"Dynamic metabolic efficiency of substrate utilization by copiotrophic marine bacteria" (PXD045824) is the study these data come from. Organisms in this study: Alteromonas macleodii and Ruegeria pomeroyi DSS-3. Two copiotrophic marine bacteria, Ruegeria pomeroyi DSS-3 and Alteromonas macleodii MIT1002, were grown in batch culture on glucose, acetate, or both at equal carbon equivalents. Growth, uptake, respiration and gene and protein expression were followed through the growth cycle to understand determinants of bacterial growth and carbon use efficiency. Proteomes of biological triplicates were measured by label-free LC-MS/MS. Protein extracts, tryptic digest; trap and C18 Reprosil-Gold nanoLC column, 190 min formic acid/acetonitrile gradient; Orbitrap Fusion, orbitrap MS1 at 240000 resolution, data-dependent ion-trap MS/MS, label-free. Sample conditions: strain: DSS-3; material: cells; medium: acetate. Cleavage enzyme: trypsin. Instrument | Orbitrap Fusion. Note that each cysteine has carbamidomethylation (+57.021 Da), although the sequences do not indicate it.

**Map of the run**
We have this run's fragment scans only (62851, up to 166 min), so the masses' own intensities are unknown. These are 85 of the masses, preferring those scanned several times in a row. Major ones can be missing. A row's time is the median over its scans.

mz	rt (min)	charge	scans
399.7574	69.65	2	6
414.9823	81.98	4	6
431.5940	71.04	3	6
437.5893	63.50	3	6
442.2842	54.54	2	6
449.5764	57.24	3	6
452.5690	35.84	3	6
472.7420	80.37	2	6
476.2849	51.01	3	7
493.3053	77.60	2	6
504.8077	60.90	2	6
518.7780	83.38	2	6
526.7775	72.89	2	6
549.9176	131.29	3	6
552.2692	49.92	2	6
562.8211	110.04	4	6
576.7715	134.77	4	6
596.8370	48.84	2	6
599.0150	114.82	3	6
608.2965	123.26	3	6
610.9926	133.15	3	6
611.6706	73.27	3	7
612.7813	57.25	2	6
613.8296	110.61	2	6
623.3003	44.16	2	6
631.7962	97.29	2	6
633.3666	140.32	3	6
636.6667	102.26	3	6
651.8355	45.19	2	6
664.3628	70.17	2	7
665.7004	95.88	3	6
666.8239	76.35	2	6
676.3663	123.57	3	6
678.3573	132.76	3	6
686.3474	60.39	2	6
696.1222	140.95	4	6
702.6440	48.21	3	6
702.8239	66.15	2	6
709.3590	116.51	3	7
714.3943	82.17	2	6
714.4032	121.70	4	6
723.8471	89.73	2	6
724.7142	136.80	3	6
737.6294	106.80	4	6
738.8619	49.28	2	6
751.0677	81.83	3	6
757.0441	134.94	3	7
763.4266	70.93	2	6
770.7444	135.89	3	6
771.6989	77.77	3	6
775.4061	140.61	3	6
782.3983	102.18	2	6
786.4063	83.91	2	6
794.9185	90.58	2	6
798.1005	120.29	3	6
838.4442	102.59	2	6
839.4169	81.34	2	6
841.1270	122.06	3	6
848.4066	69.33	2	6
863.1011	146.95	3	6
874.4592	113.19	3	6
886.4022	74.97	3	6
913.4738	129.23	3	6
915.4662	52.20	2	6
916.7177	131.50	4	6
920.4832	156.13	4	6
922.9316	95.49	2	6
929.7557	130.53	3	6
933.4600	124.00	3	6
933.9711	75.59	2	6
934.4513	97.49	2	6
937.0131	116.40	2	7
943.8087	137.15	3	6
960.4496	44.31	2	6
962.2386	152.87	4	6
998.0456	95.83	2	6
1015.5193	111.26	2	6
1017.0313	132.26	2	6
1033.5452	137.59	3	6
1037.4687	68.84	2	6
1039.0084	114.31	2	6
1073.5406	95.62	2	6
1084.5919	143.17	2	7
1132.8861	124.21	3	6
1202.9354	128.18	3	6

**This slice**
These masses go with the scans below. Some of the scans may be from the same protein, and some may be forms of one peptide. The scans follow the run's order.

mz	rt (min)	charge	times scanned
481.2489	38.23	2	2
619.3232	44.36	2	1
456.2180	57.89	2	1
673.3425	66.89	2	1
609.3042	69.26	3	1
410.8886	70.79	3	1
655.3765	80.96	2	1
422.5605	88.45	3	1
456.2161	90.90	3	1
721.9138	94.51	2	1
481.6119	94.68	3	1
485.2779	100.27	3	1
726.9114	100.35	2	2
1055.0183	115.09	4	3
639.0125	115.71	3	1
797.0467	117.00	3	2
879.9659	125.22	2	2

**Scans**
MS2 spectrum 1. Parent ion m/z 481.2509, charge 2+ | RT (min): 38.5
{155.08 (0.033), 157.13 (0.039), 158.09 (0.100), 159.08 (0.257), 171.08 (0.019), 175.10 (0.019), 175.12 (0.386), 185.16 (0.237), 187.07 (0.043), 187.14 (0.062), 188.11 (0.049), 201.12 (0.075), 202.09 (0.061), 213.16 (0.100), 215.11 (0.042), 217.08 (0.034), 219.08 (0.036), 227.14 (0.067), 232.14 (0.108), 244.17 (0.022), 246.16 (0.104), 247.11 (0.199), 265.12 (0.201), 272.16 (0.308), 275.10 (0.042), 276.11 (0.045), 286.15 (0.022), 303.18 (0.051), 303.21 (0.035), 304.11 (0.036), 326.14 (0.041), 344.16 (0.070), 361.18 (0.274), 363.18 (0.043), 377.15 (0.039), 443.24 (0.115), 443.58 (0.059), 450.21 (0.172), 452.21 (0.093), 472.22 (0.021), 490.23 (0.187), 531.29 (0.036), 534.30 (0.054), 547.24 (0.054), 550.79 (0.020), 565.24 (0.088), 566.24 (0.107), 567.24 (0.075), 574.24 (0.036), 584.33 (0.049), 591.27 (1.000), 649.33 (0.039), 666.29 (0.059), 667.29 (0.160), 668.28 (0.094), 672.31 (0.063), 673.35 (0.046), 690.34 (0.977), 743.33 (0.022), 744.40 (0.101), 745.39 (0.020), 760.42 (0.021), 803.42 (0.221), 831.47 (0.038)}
Fragment ions:
mz,ion
175.12,y1 +R
361.18,y3 +GE
490.23,y4 +E
591.27,y5 +T
690.34,y6 +V
803.42,y7 +I
159.08,b2 +SA
272.16,b3 +I
158.09,y1-NH3
286.15,y2-H2O
344.16,y3-NH3
472.22,y4-H2O
574.24,y5-NH3
244.17,a3
185.16,internal-IV-CO
187.07,internal-EG
201.12,internal-VT
213.16,internal-IV
Candidate peptides:
1. SAIVTEGER, probability 99%
Protein: 7-cyano-7-deazaguanine synthase (queC, Q5LM13)
Probably co-isolated: EYTDSMGR (2+), giving y2 232.14, y3 363.18, y4 450.21, y5 565.24, y6 666.29

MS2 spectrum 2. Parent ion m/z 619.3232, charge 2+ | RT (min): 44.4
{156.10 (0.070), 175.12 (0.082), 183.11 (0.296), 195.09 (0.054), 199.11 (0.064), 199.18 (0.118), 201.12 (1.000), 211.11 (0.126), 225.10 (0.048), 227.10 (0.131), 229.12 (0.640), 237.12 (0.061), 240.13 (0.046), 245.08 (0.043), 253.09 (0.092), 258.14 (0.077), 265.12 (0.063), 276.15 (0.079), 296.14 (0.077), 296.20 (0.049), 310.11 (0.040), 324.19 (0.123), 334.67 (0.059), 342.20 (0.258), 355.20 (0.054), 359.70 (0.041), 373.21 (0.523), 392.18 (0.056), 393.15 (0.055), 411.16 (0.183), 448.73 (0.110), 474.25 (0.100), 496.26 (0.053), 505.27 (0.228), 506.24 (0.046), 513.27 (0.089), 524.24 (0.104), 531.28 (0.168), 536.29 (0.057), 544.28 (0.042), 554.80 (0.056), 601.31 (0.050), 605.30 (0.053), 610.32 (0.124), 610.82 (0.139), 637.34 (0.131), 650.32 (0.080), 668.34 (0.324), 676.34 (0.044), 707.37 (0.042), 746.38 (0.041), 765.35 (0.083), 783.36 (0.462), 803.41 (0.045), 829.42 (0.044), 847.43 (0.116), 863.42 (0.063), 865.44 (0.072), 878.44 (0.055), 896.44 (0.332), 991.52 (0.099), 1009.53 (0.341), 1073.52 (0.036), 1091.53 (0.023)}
Fragment ions:
mz,ion
276.15,y2 +EK
373.21,y3 +P
474.25,y4 +T
531.28,y5 +G
668.34,y6 +H
334.67,y6++
783.36,y7 +D
392.18,y7++
896.44,y8 +I
448.73,y8++
1009.53,y9 +L
505.27,y9++
554.80,y10++ +V
229.12,b2 +EV
342.20,b3 +L
707.37,b6 +IDH
865.44,b8 +GT
1091.53,b10 +PE
258.14,y2-H2O
355.20,y3-H2O
513.27,y5-H2O
650.32,y6-H2O
765.35,y7-H2O
878.44,y8-H2O
991.52,y9-H2O
211.11,b2-H2O
324.19,b3-H2O
746.38,b7-H2O
847.43,b8-H2O
1073.52,b10-H2O
201.12,a2
610.32,precursor-H2O++
195.09,internal-HG
199.11,internal-TP
225.10,internal-DH-CO
227.10,internal-PE
253.09,internal-DH
296.14,internal-HGT
310.11,internal-DHG
411.16,internal-DHGT
610.82,precursor-H2O++ isotope
Candidate peptides:
1. EVLIDHGTPEK, probability 99%
Protein: Dual-specificity RNA methyltransferase RlmN (rlmN, Q5LN66)

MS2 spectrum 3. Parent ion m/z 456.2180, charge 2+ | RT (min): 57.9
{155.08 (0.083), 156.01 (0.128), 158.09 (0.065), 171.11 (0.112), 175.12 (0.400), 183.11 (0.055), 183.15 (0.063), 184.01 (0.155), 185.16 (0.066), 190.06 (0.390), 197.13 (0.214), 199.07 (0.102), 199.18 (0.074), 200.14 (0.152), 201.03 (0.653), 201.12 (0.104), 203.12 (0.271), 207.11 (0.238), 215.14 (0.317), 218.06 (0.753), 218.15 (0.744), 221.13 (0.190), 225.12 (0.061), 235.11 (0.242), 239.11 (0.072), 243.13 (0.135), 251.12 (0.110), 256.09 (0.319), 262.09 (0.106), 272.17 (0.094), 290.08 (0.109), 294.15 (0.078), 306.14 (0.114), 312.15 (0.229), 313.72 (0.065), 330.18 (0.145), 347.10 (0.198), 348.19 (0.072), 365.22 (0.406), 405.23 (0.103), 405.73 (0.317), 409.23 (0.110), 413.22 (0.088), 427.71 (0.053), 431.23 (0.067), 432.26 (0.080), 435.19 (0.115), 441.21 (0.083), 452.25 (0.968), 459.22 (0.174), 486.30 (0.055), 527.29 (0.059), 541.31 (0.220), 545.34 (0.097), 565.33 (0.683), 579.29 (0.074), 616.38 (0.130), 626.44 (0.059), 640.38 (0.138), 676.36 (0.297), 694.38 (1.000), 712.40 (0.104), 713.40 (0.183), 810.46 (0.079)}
Fragment ions:
mz,ion
218.15,y2 +AK
365.22,y3 +F
452.25,y4 +S
565.33,y5 +I
694.38,y6 +E
427.71,y7++ +C
218.06,b2 +GC
347.10,b3 +E
200.14,y2-H2O
201.12,y2-NH3
348.19,y3-NH3
676.36,y6-H2O
190.06,a2
207.11,internal-SF-CO
215.14,internal-EI-CO
225.12,internal-EI-H2O
235.11,internal-SF
243.13,internal-EI
262.09,internal-CE-CO
290.08,internal-CE
306.14,internal-SFA
Candidate peptides:
1. GCEISFAK, probability 99%
Protein: L-serine dehydratase (sdaA, Q5LTT9)

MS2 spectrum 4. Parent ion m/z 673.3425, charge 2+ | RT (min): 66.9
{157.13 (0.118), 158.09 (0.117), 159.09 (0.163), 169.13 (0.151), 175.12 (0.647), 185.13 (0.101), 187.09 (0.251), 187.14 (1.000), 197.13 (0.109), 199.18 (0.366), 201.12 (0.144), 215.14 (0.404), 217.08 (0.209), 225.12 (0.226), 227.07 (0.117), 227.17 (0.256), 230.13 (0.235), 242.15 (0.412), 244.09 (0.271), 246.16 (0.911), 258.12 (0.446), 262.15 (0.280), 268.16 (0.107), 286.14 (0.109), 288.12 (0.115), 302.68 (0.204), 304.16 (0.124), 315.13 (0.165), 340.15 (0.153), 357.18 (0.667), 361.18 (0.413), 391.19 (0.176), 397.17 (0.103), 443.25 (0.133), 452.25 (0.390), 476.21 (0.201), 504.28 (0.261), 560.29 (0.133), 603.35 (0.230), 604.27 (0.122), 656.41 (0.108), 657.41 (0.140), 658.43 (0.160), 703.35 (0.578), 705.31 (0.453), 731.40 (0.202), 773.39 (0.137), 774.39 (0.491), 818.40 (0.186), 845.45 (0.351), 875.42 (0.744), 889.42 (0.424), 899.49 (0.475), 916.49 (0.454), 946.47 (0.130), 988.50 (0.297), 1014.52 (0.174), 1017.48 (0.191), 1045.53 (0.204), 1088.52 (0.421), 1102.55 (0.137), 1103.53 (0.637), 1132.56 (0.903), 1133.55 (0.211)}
Fragment ions:
mz,ion
175.12,y1 +R
246.16,y2 +A
361.18,y3 +D
476.21,y4 +D
604.27,y5 +Q
705.31,y6 +T
818.40,y7 +L
875.42,y8 +G
988.50,y9 +L
1103.53,y10 +D
242.15,b2 +LQ
357.18,b3 +D
158.09,y1-NH3
225.12,b2-NH3
340.15,b3-NH3
452.25,b4-H2O
286.14,internal-DLG
Candidate peptides:
1. LQDLGLTQDDAR at M+1, probability 90%
Protein: Isobutyryl-CoA dehydrogenase (SPO0693, Q5LVK7)

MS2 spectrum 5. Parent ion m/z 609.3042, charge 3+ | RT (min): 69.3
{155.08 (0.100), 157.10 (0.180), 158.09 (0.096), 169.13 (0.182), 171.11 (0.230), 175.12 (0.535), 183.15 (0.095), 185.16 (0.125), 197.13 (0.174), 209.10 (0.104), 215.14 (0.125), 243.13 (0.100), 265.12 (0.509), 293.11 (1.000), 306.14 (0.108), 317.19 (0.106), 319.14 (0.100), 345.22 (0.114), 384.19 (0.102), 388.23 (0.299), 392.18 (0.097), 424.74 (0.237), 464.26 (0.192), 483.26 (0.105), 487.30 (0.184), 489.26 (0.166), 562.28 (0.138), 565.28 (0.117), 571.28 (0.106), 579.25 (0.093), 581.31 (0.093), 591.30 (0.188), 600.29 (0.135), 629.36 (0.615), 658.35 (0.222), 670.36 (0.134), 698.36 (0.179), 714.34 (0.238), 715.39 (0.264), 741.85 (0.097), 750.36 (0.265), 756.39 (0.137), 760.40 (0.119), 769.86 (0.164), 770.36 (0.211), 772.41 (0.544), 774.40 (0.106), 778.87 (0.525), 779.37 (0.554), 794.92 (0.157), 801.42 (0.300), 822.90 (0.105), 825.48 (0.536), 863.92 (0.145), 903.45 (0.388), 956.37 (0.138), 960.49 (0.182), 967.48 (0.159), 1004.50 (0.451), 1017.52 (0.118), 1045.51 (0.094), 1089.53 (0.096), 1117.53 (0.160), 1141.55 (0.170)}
Fragment ions:
mz,ion
175.12,y1 +R
317.19,y3 +AA
388.23,y4 +A
487.30,y5 +V
715.39,y7 +PM
772.41,y8 +G
903.45,y9 +M
1004.50,y10 +T
1141.55,y11 +H
571.28,y11++
750.36,y15++
778.87,y16++ +G
863.92,y18++ +GI
157.10,b2 +VG
158.09,y1-NH3
562.28,y11-H2O++
741.85,y15-NH3++
769.86,y16-H2O++
770.36,y16-H2O++ isotope
779.37,y16++ isotope
Candidate peptides:
1. VGIGPSSSHTMGPMVAAAR, probability 99%
Protein: L-serine dehydratase (sdaA, Q5LTT9)

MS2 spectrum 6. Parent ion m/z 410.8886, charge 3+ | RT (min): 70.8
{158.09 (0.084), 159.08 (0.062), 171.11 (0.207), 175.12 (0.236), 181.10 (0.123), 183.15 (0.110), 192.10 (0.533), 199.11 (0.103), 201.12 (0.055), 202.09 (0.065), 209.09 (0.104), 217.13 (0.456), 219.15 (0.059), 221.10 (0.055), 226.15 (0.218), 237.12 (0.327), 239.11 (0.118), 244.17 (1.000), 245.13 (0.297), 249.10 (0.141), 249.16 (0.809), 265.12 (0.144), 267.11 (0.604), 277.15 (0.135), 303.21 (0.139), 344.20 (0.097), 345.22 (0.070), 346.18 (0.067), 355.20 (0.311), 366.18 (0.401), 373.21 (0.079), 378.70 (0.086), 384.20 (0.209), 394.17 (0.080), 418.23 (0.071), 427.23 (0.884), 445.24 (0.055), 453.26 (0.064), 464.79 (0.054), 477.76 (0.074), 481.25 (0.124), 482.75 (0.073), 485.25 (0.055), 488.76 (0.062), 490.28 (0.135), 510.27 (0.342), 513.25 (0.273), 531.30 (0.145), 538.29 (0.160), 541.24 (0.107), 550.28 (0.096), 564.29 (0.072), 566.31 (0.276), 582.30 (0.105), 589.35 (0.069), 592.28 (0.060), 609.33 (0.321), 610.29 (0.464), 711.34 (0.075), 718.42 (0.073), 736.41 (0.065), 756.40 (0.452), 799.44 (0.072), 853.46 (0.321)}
Fragment ions:
mz,ion
244.17,y2 +PK
373.21,y3 +E
510.27,y4 +H
609.33,y5 +V
756.40,y6 +F
378.70,y6++
853.46,y7 +P
427.23,y7++
477.76,y8++ +T
277.15,b2 +LY
226.15,y2-H2O
355.20,y3-H2O
418.23,y7-H2O++
550.28,y9-H2O++
485.25,b8-H2O++
249.16,a2
344.20,internal-PFV
346.18,internal-TPF
366.18,internal-VHE
384.20,internal-FVH
445.24,internal-TPFV
481.25,internal-PFVH
513.25,internal-FVHE
610.29,internal-PFVHE
Candidate peptides:
1. LYTPFVHEPK, probability 99%
Protein: 7-cyano-7-deazaguanine synthase (queC, Q5LM13)

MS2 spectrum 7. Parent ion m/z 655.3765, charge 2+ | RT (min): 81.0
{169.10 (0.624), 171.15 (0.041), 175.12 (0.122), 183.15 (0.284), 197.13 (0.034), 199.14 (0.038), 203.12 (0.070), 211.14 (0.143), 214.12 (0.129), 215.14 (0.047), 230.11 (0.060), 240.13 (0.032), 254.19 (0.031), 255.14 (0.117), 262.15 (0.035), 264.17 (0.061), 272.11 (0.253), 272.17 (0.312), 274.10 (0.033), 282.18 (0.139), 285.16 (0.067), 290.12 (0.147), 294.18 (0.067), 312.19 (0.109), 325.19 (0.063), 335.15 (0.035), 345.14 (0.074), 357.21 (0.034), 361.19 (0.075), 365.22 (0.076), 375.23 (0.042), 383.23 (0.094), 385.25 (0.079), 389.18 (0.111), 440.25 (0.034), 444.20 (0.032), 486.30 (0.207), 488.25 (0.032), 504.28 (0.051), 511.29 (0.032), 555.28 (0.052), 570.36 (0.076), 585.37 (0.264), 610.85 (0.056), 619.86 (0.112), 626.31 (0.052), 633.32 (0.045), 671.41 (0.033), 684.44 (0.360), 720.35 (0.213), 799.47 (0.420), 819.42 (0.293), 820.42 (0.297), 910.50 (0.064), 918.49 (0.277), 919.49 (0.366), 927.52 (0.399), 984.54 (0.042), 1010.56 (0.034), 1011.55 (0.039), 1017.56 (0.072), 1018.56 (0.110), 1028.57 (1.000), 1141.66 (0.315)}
Fragment ions:
mz,ion
175.12,y1 +R
272.17,y2 +P
385.25,y3 +I
486.30,y4 +T
585.37,y5 +V
684.44,y6 +V
799.47,y7 +D
927.52,y8 +Q
1028.57,y9 +T
1141.66,y10 +I
619.86,y11++ +P
169.10,b2 +AP
282.18,b3 +I
383.23,b4 +T
511.29,b5 +Q
626.31,b6 +D
255.14,y2-NH3
910.50,y8-NH3
1010.56,y9-H2O
1011.55,y9-NH3
610.85,y11-H2O++
264.17,b3-H2O
365.22,b4-H2O
254.19,a3
171.15,internal-VV-CO
183.15,internal-PI-CO
197.13,internal-IT-H2O
199.14,internal-VV
211.14,internal-PI
215.14,internal-IT
230.11,internal-TQ
294.18,internal-PIT-H2O
312.19,internal-PIT
345.14,internal-TQD
440.25,internal-PITQ
444.20,internal-TQDV
555.28,internal-PITQD
Candidate peptides:
1. APITQDVVTIPR, probability 99%
Protein: Dual-specificity RNA methyltransferase RlmN (rlmN, Q5LN66)
Probably co-isolated: ASMVVVSEELSR (2+), giving y2 262.15, b3 290.12, y3 375.23, b4 389.18, b5 488.25, y4 504.28, y5 633.32, y6 720.35, y7 819.42, y8 918.49, y9 1017.56

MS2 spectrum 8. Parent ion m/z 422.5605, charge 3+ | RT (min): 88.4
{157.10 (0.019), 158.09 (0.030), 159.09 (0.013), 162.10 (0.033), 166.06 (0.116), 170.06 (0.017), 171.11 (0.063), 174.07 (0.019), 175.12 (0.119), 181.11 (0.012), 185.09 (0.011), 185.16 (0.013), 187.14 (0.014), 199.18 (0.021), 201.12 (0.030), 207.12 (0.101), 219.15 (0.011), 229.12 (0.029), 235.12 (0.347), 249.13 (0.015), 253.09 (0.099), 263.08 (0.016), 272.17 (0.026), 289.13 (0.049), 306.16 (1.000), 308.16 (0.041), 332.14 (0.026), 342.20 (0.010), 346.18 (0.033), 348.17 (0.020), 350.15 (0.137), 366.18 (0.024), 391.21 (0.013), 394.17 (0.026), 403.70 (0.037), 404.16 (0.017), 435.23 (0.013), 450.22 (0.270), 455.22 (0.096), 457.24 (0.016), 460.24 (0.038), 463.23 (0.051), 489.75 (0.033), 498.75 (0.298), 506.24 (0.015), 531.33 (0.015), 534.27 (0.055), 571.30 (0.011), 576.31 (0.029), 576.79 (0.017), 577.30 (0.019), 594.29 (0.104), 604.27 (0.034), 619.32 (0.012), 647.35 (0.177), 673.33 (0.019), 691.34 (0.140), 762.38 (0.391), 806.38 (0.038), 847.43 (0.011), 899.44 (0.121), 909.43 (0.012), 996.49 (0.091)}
Fragment ions:
mz,ion
175.12,y1 +R
306.16,y2 +M
534.27,y4 +ID
647.35,y5 +L
762.38,y6 +D
899.44,y7 +H
450.22,y7++
996.49,y8 +P
498.75,y8++
576.79,y10++ +GV
171.11,b2 +LG
619.32,b6
158.09,y1-NH3
289.13,y2-NH3
404.16,y3-NH3
489.75,y8-H2O++
157.10,internal-GV
201.12,internal-DL-CO
207.12,internal-PH-CO
229.12,internal-DL
235.12,internal-PH
253.09,internal-HD
342.20,internal-DLI
350.15,internal-PHD
366.18,internal-HDL
391.21,internal-GVPH
463.23,internal-PHDL
576.31,internal-PHDLI
691.34,internal-PHDLID
Candidate peptides:
1. LGVPHDLIDMR, probability 99%
Protein: 7-cyano-7-deazaguanine synthase (queC, Q5LM13)

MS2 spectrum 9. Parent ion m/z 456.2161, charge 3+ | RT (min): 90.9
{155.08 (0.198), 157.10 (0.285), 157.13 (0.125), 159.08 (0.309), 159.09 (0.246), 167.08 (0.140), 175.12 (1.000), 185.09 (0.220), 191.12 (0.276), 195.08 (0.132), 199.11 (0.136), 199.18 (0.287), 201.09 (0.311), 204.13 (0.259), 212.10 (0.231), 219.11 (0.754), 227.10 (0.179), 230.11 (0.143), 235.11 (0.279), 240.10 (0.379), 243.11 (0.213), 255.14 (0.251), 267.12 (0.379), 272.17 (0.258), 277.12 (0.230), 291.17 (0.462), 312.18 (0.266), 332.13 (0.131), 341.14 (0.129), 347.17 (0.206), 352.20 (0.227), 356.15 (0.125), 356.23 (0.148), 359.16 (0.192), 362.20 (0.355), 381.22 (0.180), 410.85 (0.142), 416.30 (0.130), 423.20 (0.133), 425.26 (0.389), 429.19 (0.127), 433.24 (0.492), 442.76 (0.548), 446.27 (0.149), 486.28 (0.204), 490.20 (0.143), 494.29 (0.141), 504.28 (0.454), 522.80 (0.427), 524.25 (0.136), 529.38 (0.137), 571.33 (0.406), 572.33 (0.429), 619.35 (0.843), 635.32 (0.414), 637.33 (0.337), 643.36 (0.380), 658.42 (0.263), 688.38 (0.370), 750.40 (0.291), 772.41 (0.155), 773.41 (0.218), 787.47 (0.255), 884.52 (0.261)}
Fragment ions:
mz,ion
204.13,y2 +GK
291.17,y3 +S
362.20,y4 +A
433.24,y5 +A
504.28,y6 +A
635.32,y7 +M
159.08,b2 +SA
230.11,b3 +A
359.16,b4 +E
490.20,b5 +M
212.10,b3-H2O
341.14,b4-H2O
Candidate peptides:
1. SAAEMLEMAAASGK, probability 99%
Protein: L-serine dehydratase (sdaA, Q5LTT9)

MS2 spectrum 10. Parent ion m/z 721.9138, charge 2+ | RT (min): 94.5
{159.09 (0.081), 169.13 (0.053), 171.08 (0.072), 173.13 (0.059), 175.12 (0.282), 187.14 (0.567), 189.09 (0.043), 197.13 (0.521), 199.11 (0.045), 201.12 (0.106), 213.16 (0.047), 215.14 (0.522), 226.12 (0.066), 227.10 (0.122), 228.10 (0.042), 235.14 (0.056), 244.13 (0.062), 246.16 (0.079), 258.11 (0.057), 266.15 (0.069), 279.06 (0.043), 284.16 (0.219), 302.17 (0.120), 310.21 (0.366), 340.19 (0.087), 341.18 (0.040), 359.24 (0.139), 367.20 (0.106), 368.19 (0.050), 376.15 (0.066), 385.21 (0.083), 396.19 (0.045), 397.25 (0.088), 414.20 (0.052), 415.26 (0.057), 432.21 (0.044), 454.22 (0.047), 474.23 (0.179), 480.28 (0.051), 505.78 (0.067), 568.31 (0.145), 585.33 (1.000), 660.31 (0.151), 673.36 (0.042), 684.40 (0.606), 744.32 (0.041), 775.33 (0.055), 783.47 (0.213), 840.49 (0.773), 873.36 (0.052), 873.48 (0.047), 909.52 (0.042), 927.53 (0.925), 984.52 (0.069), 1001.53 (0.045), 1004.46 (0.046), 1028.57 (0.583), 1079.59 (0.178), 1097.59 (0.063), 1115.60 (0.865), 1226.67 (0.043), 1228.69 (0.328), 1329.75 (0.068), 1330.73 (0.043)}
Fragment ions:
mz,ion
175.12,y1 +R
246.16,y2 +A
359.24,y3 +I
585.33,y5 +PE
684.40,y6 +V
783.47,y7 +V
840.49,y8 +G
927.53,y9 +S
1028.57,y10 +T
1115.60,y11 +S
1228.69,y12 +L
215.14,b2 +IT
415.26,b4 +LS
568.31,y5-NH3
909.52,y9-H2O
505.78,y10-H2O++
1097.59,y11-H2O
197.13,b2-H2O
310.21,b3-H2O
397.25,b4-H2O
187.14,a2
171.08,internal-ST-H2O
173.13,internal-LS-CO
189.09,internal-ST
199.11,internal-PE-CO
201.12,internal-LS
226.12,internal-SGV-H2O
227.10,internal-PE
244.13,internal-SGV
284.16,internal-TLS-H2O
302.17,internal-TLS
340.19,internal-PEI
Candidate peptides:
1. ITLSTSGVVPEIAR, probability 99%
Protein: Dual-specificity RNA methyltransferase RlmN (rlmN, Q5LN66)

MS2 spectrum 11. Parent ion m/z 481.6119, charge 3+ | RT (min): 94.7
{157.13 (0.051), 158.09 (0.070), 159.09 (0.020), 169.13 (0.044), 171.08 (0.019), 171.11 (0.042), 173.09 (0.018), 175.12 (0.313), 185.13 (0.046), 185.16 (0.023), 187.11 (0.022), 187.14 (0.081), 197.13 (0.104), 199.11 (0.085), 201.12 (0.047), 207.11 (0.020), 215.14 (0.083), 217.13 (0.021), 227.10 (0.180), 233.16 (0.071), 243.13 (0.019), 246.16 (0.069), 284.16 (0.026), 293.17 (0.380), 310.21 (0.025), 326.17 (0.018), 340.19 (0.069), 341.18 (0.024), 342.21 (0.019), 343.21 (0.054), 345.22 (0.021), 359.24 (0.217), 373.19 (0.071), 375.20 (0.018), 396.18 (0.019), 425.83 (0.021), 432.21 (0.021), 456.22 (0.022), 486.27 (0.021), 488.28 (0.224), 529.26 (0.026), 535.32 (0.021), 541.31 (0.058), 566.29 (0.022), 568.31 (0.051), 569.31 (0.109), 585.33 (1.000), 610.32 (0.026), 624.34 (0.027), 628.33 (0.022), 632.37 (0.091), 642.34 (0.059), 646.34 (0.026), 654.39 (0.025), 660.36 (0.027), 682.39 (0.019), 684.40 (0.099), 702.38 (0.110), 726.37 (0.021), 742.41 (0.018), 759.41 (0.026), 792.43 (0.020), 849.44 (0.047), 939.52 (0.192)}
Same neutral mass as scan 10, at another charge and at about the same time. Shared peaks include scan 10's b2, y1, y2, y3, y5 and y6.
Fragment ions:
mz,ion
175.12,y1 +R
246.16,y2 +A
359.24,y3 +I
488.28,y4 +E
585.33,y5 +P
293.17,y5++
684.40,y6 +V
215.14,b2 +IT
660.36,b7
158.09,y1-NH3
342.21,y3-NH3
568.31,y5-NH3
197.13,b2-H2O
310.21,b3-H2O
642.34,b7-H2O
187.14,a2
157.13,internal-IA-CO
185.13,internal-IA
199.11,internal-PE-CO
201.12,internal-LS
227.10,internal-PE
243.13,internal-EI
326.17,internal-VPE
340.19,internal-PEI
Candidate peptides:
1. ITLSTSGVVPEIAR, probability 99%
Protein: Dual-specificity RNA methyltransferase RlmN (rlmN, Q5LN66)

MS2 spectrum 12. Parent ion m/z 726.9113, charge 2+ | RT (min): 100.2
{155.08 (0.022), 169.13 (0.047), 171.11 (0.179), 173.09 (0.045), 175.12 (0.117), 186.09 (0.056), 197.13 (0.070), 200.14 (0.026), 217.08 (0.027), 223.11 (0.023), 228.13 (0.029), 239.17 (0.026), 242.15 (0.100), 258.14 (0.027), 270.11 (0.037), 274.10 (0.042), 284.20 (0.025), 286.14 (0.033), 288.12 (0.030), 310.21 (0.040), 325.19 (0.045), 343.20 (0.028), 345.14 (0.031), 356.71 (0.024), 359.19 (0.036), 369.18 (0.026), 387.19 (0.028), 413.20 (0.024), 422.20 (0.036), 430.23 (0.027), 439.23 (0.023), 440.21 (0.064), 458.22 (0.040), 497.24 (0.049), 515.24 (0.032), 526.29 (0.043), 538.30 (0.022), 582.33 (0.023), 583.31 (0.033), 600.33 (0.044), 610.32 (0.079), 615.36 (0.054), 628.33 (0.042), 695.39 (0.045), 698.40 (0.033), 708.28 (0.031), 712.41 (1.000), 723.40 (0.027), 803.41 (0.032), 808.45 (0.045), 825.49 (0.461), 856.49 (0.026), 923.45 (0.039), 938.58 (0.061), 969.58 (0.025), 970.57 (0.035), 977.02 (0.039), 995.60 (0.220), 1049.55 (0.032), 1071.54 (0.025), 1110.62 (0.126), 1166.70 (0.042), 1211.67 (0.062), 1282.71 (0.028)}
Fragment ions:
mz,ion
175.12,y1 +R
615.36,y6
712.41,y7 +P
356.71,y7++
825.49,y8 +L
938.58,y9 +I
995.60,y10 +G
1110.62,y11 +D
1211.67,y12 +T
1282.71,y13 +A
698.40,y14++ +L
171.11,b2 +GL
242.15,b3 +A
343.20,b4 +T
458.22,b5 +D
515.24,b6 +G
628.33,b7 +I
325.19,b4-H2O
440.21,b5-H2O
497.24,b6-H2O
610.32,b7-H2O
723.40,b8-H2O
430.23,a5
600.33,a7
155.08,internal-PG
173.09,internal-AT
200.14,internal-LN-CO
217.08,internal-TD
228.13,internal-LN
270.11,internal-ATD-H2O
274.10,internal-TDG
284.20,internal-GIL
286.14,internal-DGI
288.12,internal-ATD
345.14,internal-ATDG
387.19,internal-TDGI
439.23,internal-PGGLN
538.30,internal-PGGLNV
Candidate peptides:
1. GLATDGILPGGLNVR, probability 99%
Protein: L-serine dehydratase (sdaA, Q5LTT9)

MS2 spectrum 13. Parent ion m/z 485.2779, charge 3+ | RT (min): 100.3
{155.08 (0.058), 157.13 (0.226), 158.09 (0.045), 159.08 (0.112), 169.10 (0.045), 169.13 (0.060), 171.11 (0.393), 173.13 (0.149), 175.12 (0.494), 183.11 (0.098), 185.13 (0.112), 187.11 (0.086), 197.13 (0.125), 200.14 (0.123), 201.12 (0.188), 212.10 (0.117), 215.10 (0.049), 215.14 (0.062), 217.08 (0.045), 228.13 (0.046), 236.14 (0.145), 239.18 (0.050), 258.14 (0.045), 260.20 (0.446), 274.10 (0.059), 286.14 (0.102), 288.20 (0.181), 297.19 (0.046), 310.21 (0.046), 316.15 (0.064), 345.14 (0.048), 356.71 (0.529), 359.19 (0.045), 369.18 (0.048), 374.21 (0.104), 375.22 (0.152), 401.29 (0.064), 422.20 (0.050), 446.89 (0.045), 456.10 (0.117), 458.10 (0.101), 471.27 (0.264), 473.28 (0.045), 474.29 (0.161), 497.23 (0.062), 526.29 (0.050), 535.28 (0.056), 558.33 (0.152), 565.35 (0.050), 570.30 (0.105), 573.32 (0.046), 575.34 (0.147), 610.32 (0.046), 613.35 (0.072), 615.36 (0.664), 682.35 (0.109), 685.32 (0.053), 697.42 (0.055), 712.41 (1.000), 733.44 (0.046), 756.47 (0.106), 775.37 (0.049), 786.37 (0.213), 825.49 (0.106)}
Fragment ions:
mz,ion
175.12,y1 +R
558.33,y5
615.36,y6 +G
712.41,y7 +P
356.71,y7++
825.49,y8 +L
171.11,b2 +GL
158.09,y1-NH3
497.23,b6-H2O
610.32,b7-H2O
212.10,internal-PGG
228.13,internal-GGL
274.10,internal-TDG
286.14,internal-DGI
345.14,internal-ATDG
Candidate peptides:
1. GLATDGILPGGLNVR at M+1, probability 90%
Protein: L-serine dehydratase (sdaA, Q5LTT9)

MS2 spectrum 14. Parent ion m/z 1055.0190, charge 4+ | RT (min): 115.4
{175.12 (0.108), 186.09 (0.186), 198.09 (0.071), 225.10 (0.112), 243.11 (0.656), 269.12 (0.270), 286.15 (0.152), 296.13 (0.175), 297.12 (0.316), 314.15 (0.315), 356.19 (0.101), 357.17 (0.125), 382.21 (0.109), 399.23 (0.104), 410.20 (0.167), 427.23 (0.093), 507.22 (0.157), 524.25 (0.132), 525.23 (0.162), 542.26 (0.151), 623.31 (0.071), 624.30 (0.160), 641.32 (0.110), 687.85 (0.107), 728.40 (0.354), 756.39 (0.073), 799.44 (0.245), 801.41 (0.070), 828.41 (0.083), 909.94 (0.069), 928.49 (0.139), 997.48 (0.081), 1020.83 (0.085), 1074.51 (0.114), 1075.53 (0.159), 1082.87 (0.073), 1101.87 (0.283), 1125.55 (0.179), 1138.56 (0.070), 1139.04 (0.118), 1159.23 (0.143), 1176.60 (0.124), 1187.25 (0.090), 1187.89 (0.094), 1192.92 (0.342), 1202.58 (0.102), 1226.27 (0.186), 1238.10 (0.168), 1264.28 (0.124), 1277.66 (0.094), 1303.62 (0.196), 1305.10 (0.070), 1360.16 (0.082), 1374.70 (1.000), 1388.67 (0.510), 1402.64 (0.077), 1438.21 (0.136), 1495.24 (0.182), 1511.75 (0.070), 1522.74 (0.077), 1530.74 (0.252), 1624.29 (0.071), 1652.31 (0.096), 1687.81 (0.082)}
Fragment ions: no ion series assigned
Candidate peptides: not identified

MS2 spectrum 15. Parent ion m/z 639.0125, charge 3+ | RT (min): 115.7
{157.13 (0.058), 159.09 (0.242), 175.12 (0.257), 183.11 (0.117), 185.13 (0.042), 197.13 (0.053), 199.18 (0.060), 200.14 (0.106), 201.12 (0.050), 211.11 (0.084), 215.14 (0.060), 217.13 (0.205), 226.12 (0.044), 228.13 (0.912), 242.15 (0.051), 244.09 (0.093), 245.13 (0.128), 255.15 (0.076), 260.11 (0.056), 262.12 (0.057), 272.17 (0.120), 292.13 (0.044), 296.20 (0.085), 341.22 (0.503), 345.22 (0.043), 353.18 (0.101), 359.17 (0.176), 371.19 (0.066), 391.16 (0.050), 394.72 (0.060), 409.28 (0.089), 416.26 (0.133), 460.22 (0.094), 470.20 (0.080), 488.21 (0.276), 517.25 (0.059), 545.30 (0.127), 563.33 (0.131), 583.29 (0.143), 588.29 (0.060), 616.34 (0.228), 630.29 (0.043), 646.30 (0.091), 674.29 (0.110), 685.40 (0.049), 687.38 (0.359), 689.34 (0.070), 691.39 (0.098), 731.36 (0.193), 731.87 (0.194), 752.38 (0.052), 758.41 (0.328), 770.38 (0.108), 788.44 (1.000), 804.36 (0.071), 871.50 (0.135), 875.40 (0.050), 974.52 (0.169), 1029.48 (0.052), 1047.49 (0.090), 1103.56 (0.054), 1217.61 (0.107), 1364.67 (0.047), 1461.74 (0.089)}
Fragment ions:
mz,ion
175.12,y1 +R
563.33,y4 +PYK
691.39,y6 +GA
788.44,y7 +P
394.72,y7++
974.52,y8 +W
1103.56,y9 +E
1217.61,y10 +N
1364.67,y11 +F
1461.74,y12 +P
731.36,y12++
228.13,b2 +IN
341.22,b3 +L
211.11,b2-NH3
200.14,a2
217.13,internal-PF-CO
226.12,internal-PGA
244.09,internal-NE
245.13,internal-PF
262.12,internal-FN
359.17,internal-PFN
391.16,internal-FNE
470.20,internal-EWPG
488.21,internal-PFNE
674.29,internal-PFNEW
159.09,imm. W
731.87,y12++ isotope
Candidate peptides:
1. INLIPFNEWPGAPYKR, probability 99%
Protein: Dual-specificity RNA methyltransferase RlmN (rlmN, Q5LN66)

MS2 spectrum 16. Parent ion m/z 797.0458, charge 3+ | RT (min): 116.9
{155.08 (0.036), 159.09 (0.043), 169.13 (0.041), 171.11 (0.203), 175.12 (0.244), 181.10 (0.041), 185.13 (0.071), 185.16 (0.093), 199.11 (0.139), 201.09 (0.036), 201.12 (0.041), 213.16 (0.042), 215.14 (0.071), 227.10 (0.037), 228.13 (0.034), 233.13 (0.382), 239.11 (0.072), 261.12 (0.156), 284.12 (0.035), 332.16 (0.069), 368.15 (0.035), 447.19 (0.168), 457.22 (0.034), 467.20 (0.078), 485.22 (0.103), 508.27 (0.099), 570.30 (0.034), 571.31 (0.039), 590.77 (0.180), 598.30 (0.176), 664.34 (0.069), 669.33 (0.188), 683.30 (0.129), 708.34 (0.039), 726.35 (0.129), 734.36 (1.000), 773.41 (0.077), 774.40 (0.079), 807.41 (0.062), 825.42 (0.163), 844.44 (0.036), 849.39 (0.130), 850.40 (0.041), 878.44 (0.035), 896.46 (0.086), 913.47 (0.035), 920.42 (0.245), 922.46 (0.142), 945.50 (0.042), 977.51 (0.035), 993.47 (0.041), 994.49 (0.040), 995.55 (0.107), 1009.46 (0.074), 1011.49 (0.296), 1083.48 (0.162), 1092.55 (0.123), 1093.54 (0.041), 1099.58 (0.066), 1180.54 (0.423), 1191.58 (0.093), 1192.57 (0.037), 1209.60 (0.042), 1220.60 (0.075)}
Fragment ions:
mz,ion
175.12,y1 +R
508.27,y3 +FW
734.36,y5 +PE
849.39,y6 +D
920.42,y7 +A
1083.48,y8 +Y
1180.54,y9 +P
590.77,y9++
201.09,b2 +EA
485.22,b4 +FH
598.30,b5 +L
669.33,b6 +A
726.35,b7 +G
825.42,b8 +V
896.46,b9 +A
1011.49,b10 +D
1209.60,b12 +PT
467.20,b4-H2O
708.34,b7-H2O
807.41,b8-H2O
878.44,b9-H2O
993.47,b10-H2O
1191.58,b12-H2O
457.22,a4
570.30,a5
171.11,internal-VA
181.10,internal-PT-H2O
185.13,internal-LA
199.11,internal-PT
227.10,internal-PE
228.13,internal-AGV
233.13,internal-PY-CO
261.12,internal-PY
284.12,internal-ADP
332.16,internal-PYA
447.19,internal-PYAD
159.09,imm. W
Candidate peptides:
1. EAFHLAGVADPTPYADPEFWR, probability 99%
Protein: 7-cyano-7-deazaguanine synthase (queC, Q5LM13)

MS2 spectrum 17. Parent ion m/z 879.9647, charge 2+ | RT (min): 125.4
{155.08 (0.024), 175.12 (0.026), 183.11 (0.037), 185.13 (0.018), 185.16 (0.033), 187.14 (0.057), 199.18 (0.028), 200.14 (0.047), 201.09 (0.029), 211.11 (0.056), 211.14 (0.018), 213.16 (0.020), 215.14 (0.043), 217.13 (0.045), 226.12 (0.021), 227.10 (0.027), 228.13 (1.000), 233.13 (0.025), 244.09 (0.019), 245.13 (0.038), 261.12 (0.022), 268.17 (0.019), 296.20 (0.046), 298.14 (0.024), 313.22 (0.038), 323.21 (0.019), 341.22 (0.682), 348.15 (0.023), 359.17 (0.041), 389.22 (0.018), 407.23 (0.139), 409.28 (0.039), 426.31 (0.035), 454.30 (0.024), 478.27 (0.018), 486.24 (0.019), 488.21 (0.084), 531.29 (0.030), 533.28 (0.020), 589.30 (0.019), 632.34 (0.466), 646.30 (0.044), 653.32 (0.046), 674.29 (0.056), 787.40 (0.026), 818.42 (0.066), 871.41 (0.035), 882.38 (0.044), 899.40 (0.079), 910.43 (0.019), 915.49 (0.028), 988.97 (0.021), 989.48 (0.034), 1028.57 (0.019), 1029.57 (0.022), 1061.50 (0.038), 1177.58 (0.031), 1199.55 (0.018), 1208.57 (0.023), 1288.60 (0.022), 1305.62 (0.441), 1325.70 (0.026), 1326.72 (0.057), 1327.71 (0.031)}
Relative to scan 15, the neutral mass is about 156.10 Da lighter. Recurring here: scan 15's b2 and b3. Shifted by that mass: that scan's y4 to 407.23 (y3 here), y7 to 632.34 (y6 here), y8 to 818.42 (y7 here), y10 to 1061.50 (y9 here), y11 to 1208.57 (y10 here).
Fragment ions:
mz,ion
407.23,y3 +PYK
478.27,y4 +A
632.34,y6 +PG
818.42,y7 +W
1061.50,y9 +NE
1208.57,y10 +F
1305.62,y11 +P
653.32,y11++
228.13,b2 +IN
341.22,b3 +L
454.30,b4 +I
389.22,y3-H2O
1288.60,y11-NH3
211.11,b2-NH3
323.21,b3-H2O
200.14,a2
313.22,a3
426.31,a4
155.08,internal-PG
211.14,internal-IP
217.13,internal-PF-CO
226.12,internal-PGA
233.13,internal-PY-CO
244.09,internal-NE
245.13,internal-PF
261.12,internal-PY
359.17,internal-PFN
486.24,internal-PGAPY
488.21,internal-PFNE
674.29,internal-PFNEW
Candidate peptides:
1. INLIPFNEWPGAPYK, probability 99%
Protein: Dual-specificity RNA methyltransferase RlmN (rlmN, Q5LN66)

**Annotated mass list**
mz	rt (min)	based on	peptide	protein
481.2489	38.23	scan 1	SAIVTEGER	queC
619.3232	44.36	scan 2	EVLIDHGTPEK	rlmN
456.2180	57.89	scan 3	GCEISFAK	sdaA
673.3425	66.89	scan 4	LQDLGLTQDDAR at M+1	Isobutyryl-CoA dehydrogenase (Q5LVK7)
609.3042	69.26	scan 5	VGIGPSSSHTMGPMVAAAR	sdaA
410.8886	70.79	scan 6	LYTPFVHEPK	queC
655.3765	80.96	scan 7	APITQDVVTIPR	rlmN
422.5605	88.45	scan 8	LGVPHDLIDMR	queC
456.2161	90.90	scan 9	SAAEMLEMAAASGK	sdaA
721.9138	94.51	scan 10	ITLSTSGVVPEIAR	rlmN
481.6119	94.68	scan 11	ITLSTSGVVPEIAR	rlmN
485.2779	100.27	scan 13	GLATDGILPGGLNVR at M+1	sdaA
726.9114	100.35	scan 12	GLATDGILPGGLNVR	sdaA
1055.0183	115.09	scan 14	unknown	-
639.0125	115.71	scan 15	INLIPFNEWPGAPYKR	rlmN
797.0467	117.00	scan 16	EAFHLAGVADPTPYADPEFWR	queC
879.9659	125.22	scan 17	INLIPFNEWPGAPYK	rlmN

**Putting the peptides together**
- Scans 1, 6, 8 and 16: 4 peptides of 7-cyano-7-deazaguanine synthase (queC, Q5LM13). These scans cover residues 52-62, 156-174 and 204-224 of its 230 residues.
- Scans 2, 7, 10, 11, 15 and 17: 5 peptides of Dual-specificity RNA methyltransferase RlmN (rlmN, Q5LN66). These scans cover residues 5-16, 35-45, 223-236 and 321-336 of its 393 residues.
- Scans 3, 5, 9, 12 and 13: 4 peptides of L-serine dehydratase (sdaA, Q5LTT9). These scans cover residues 11-29, 175-188, 202-209 and 225-239 of its 457 residues.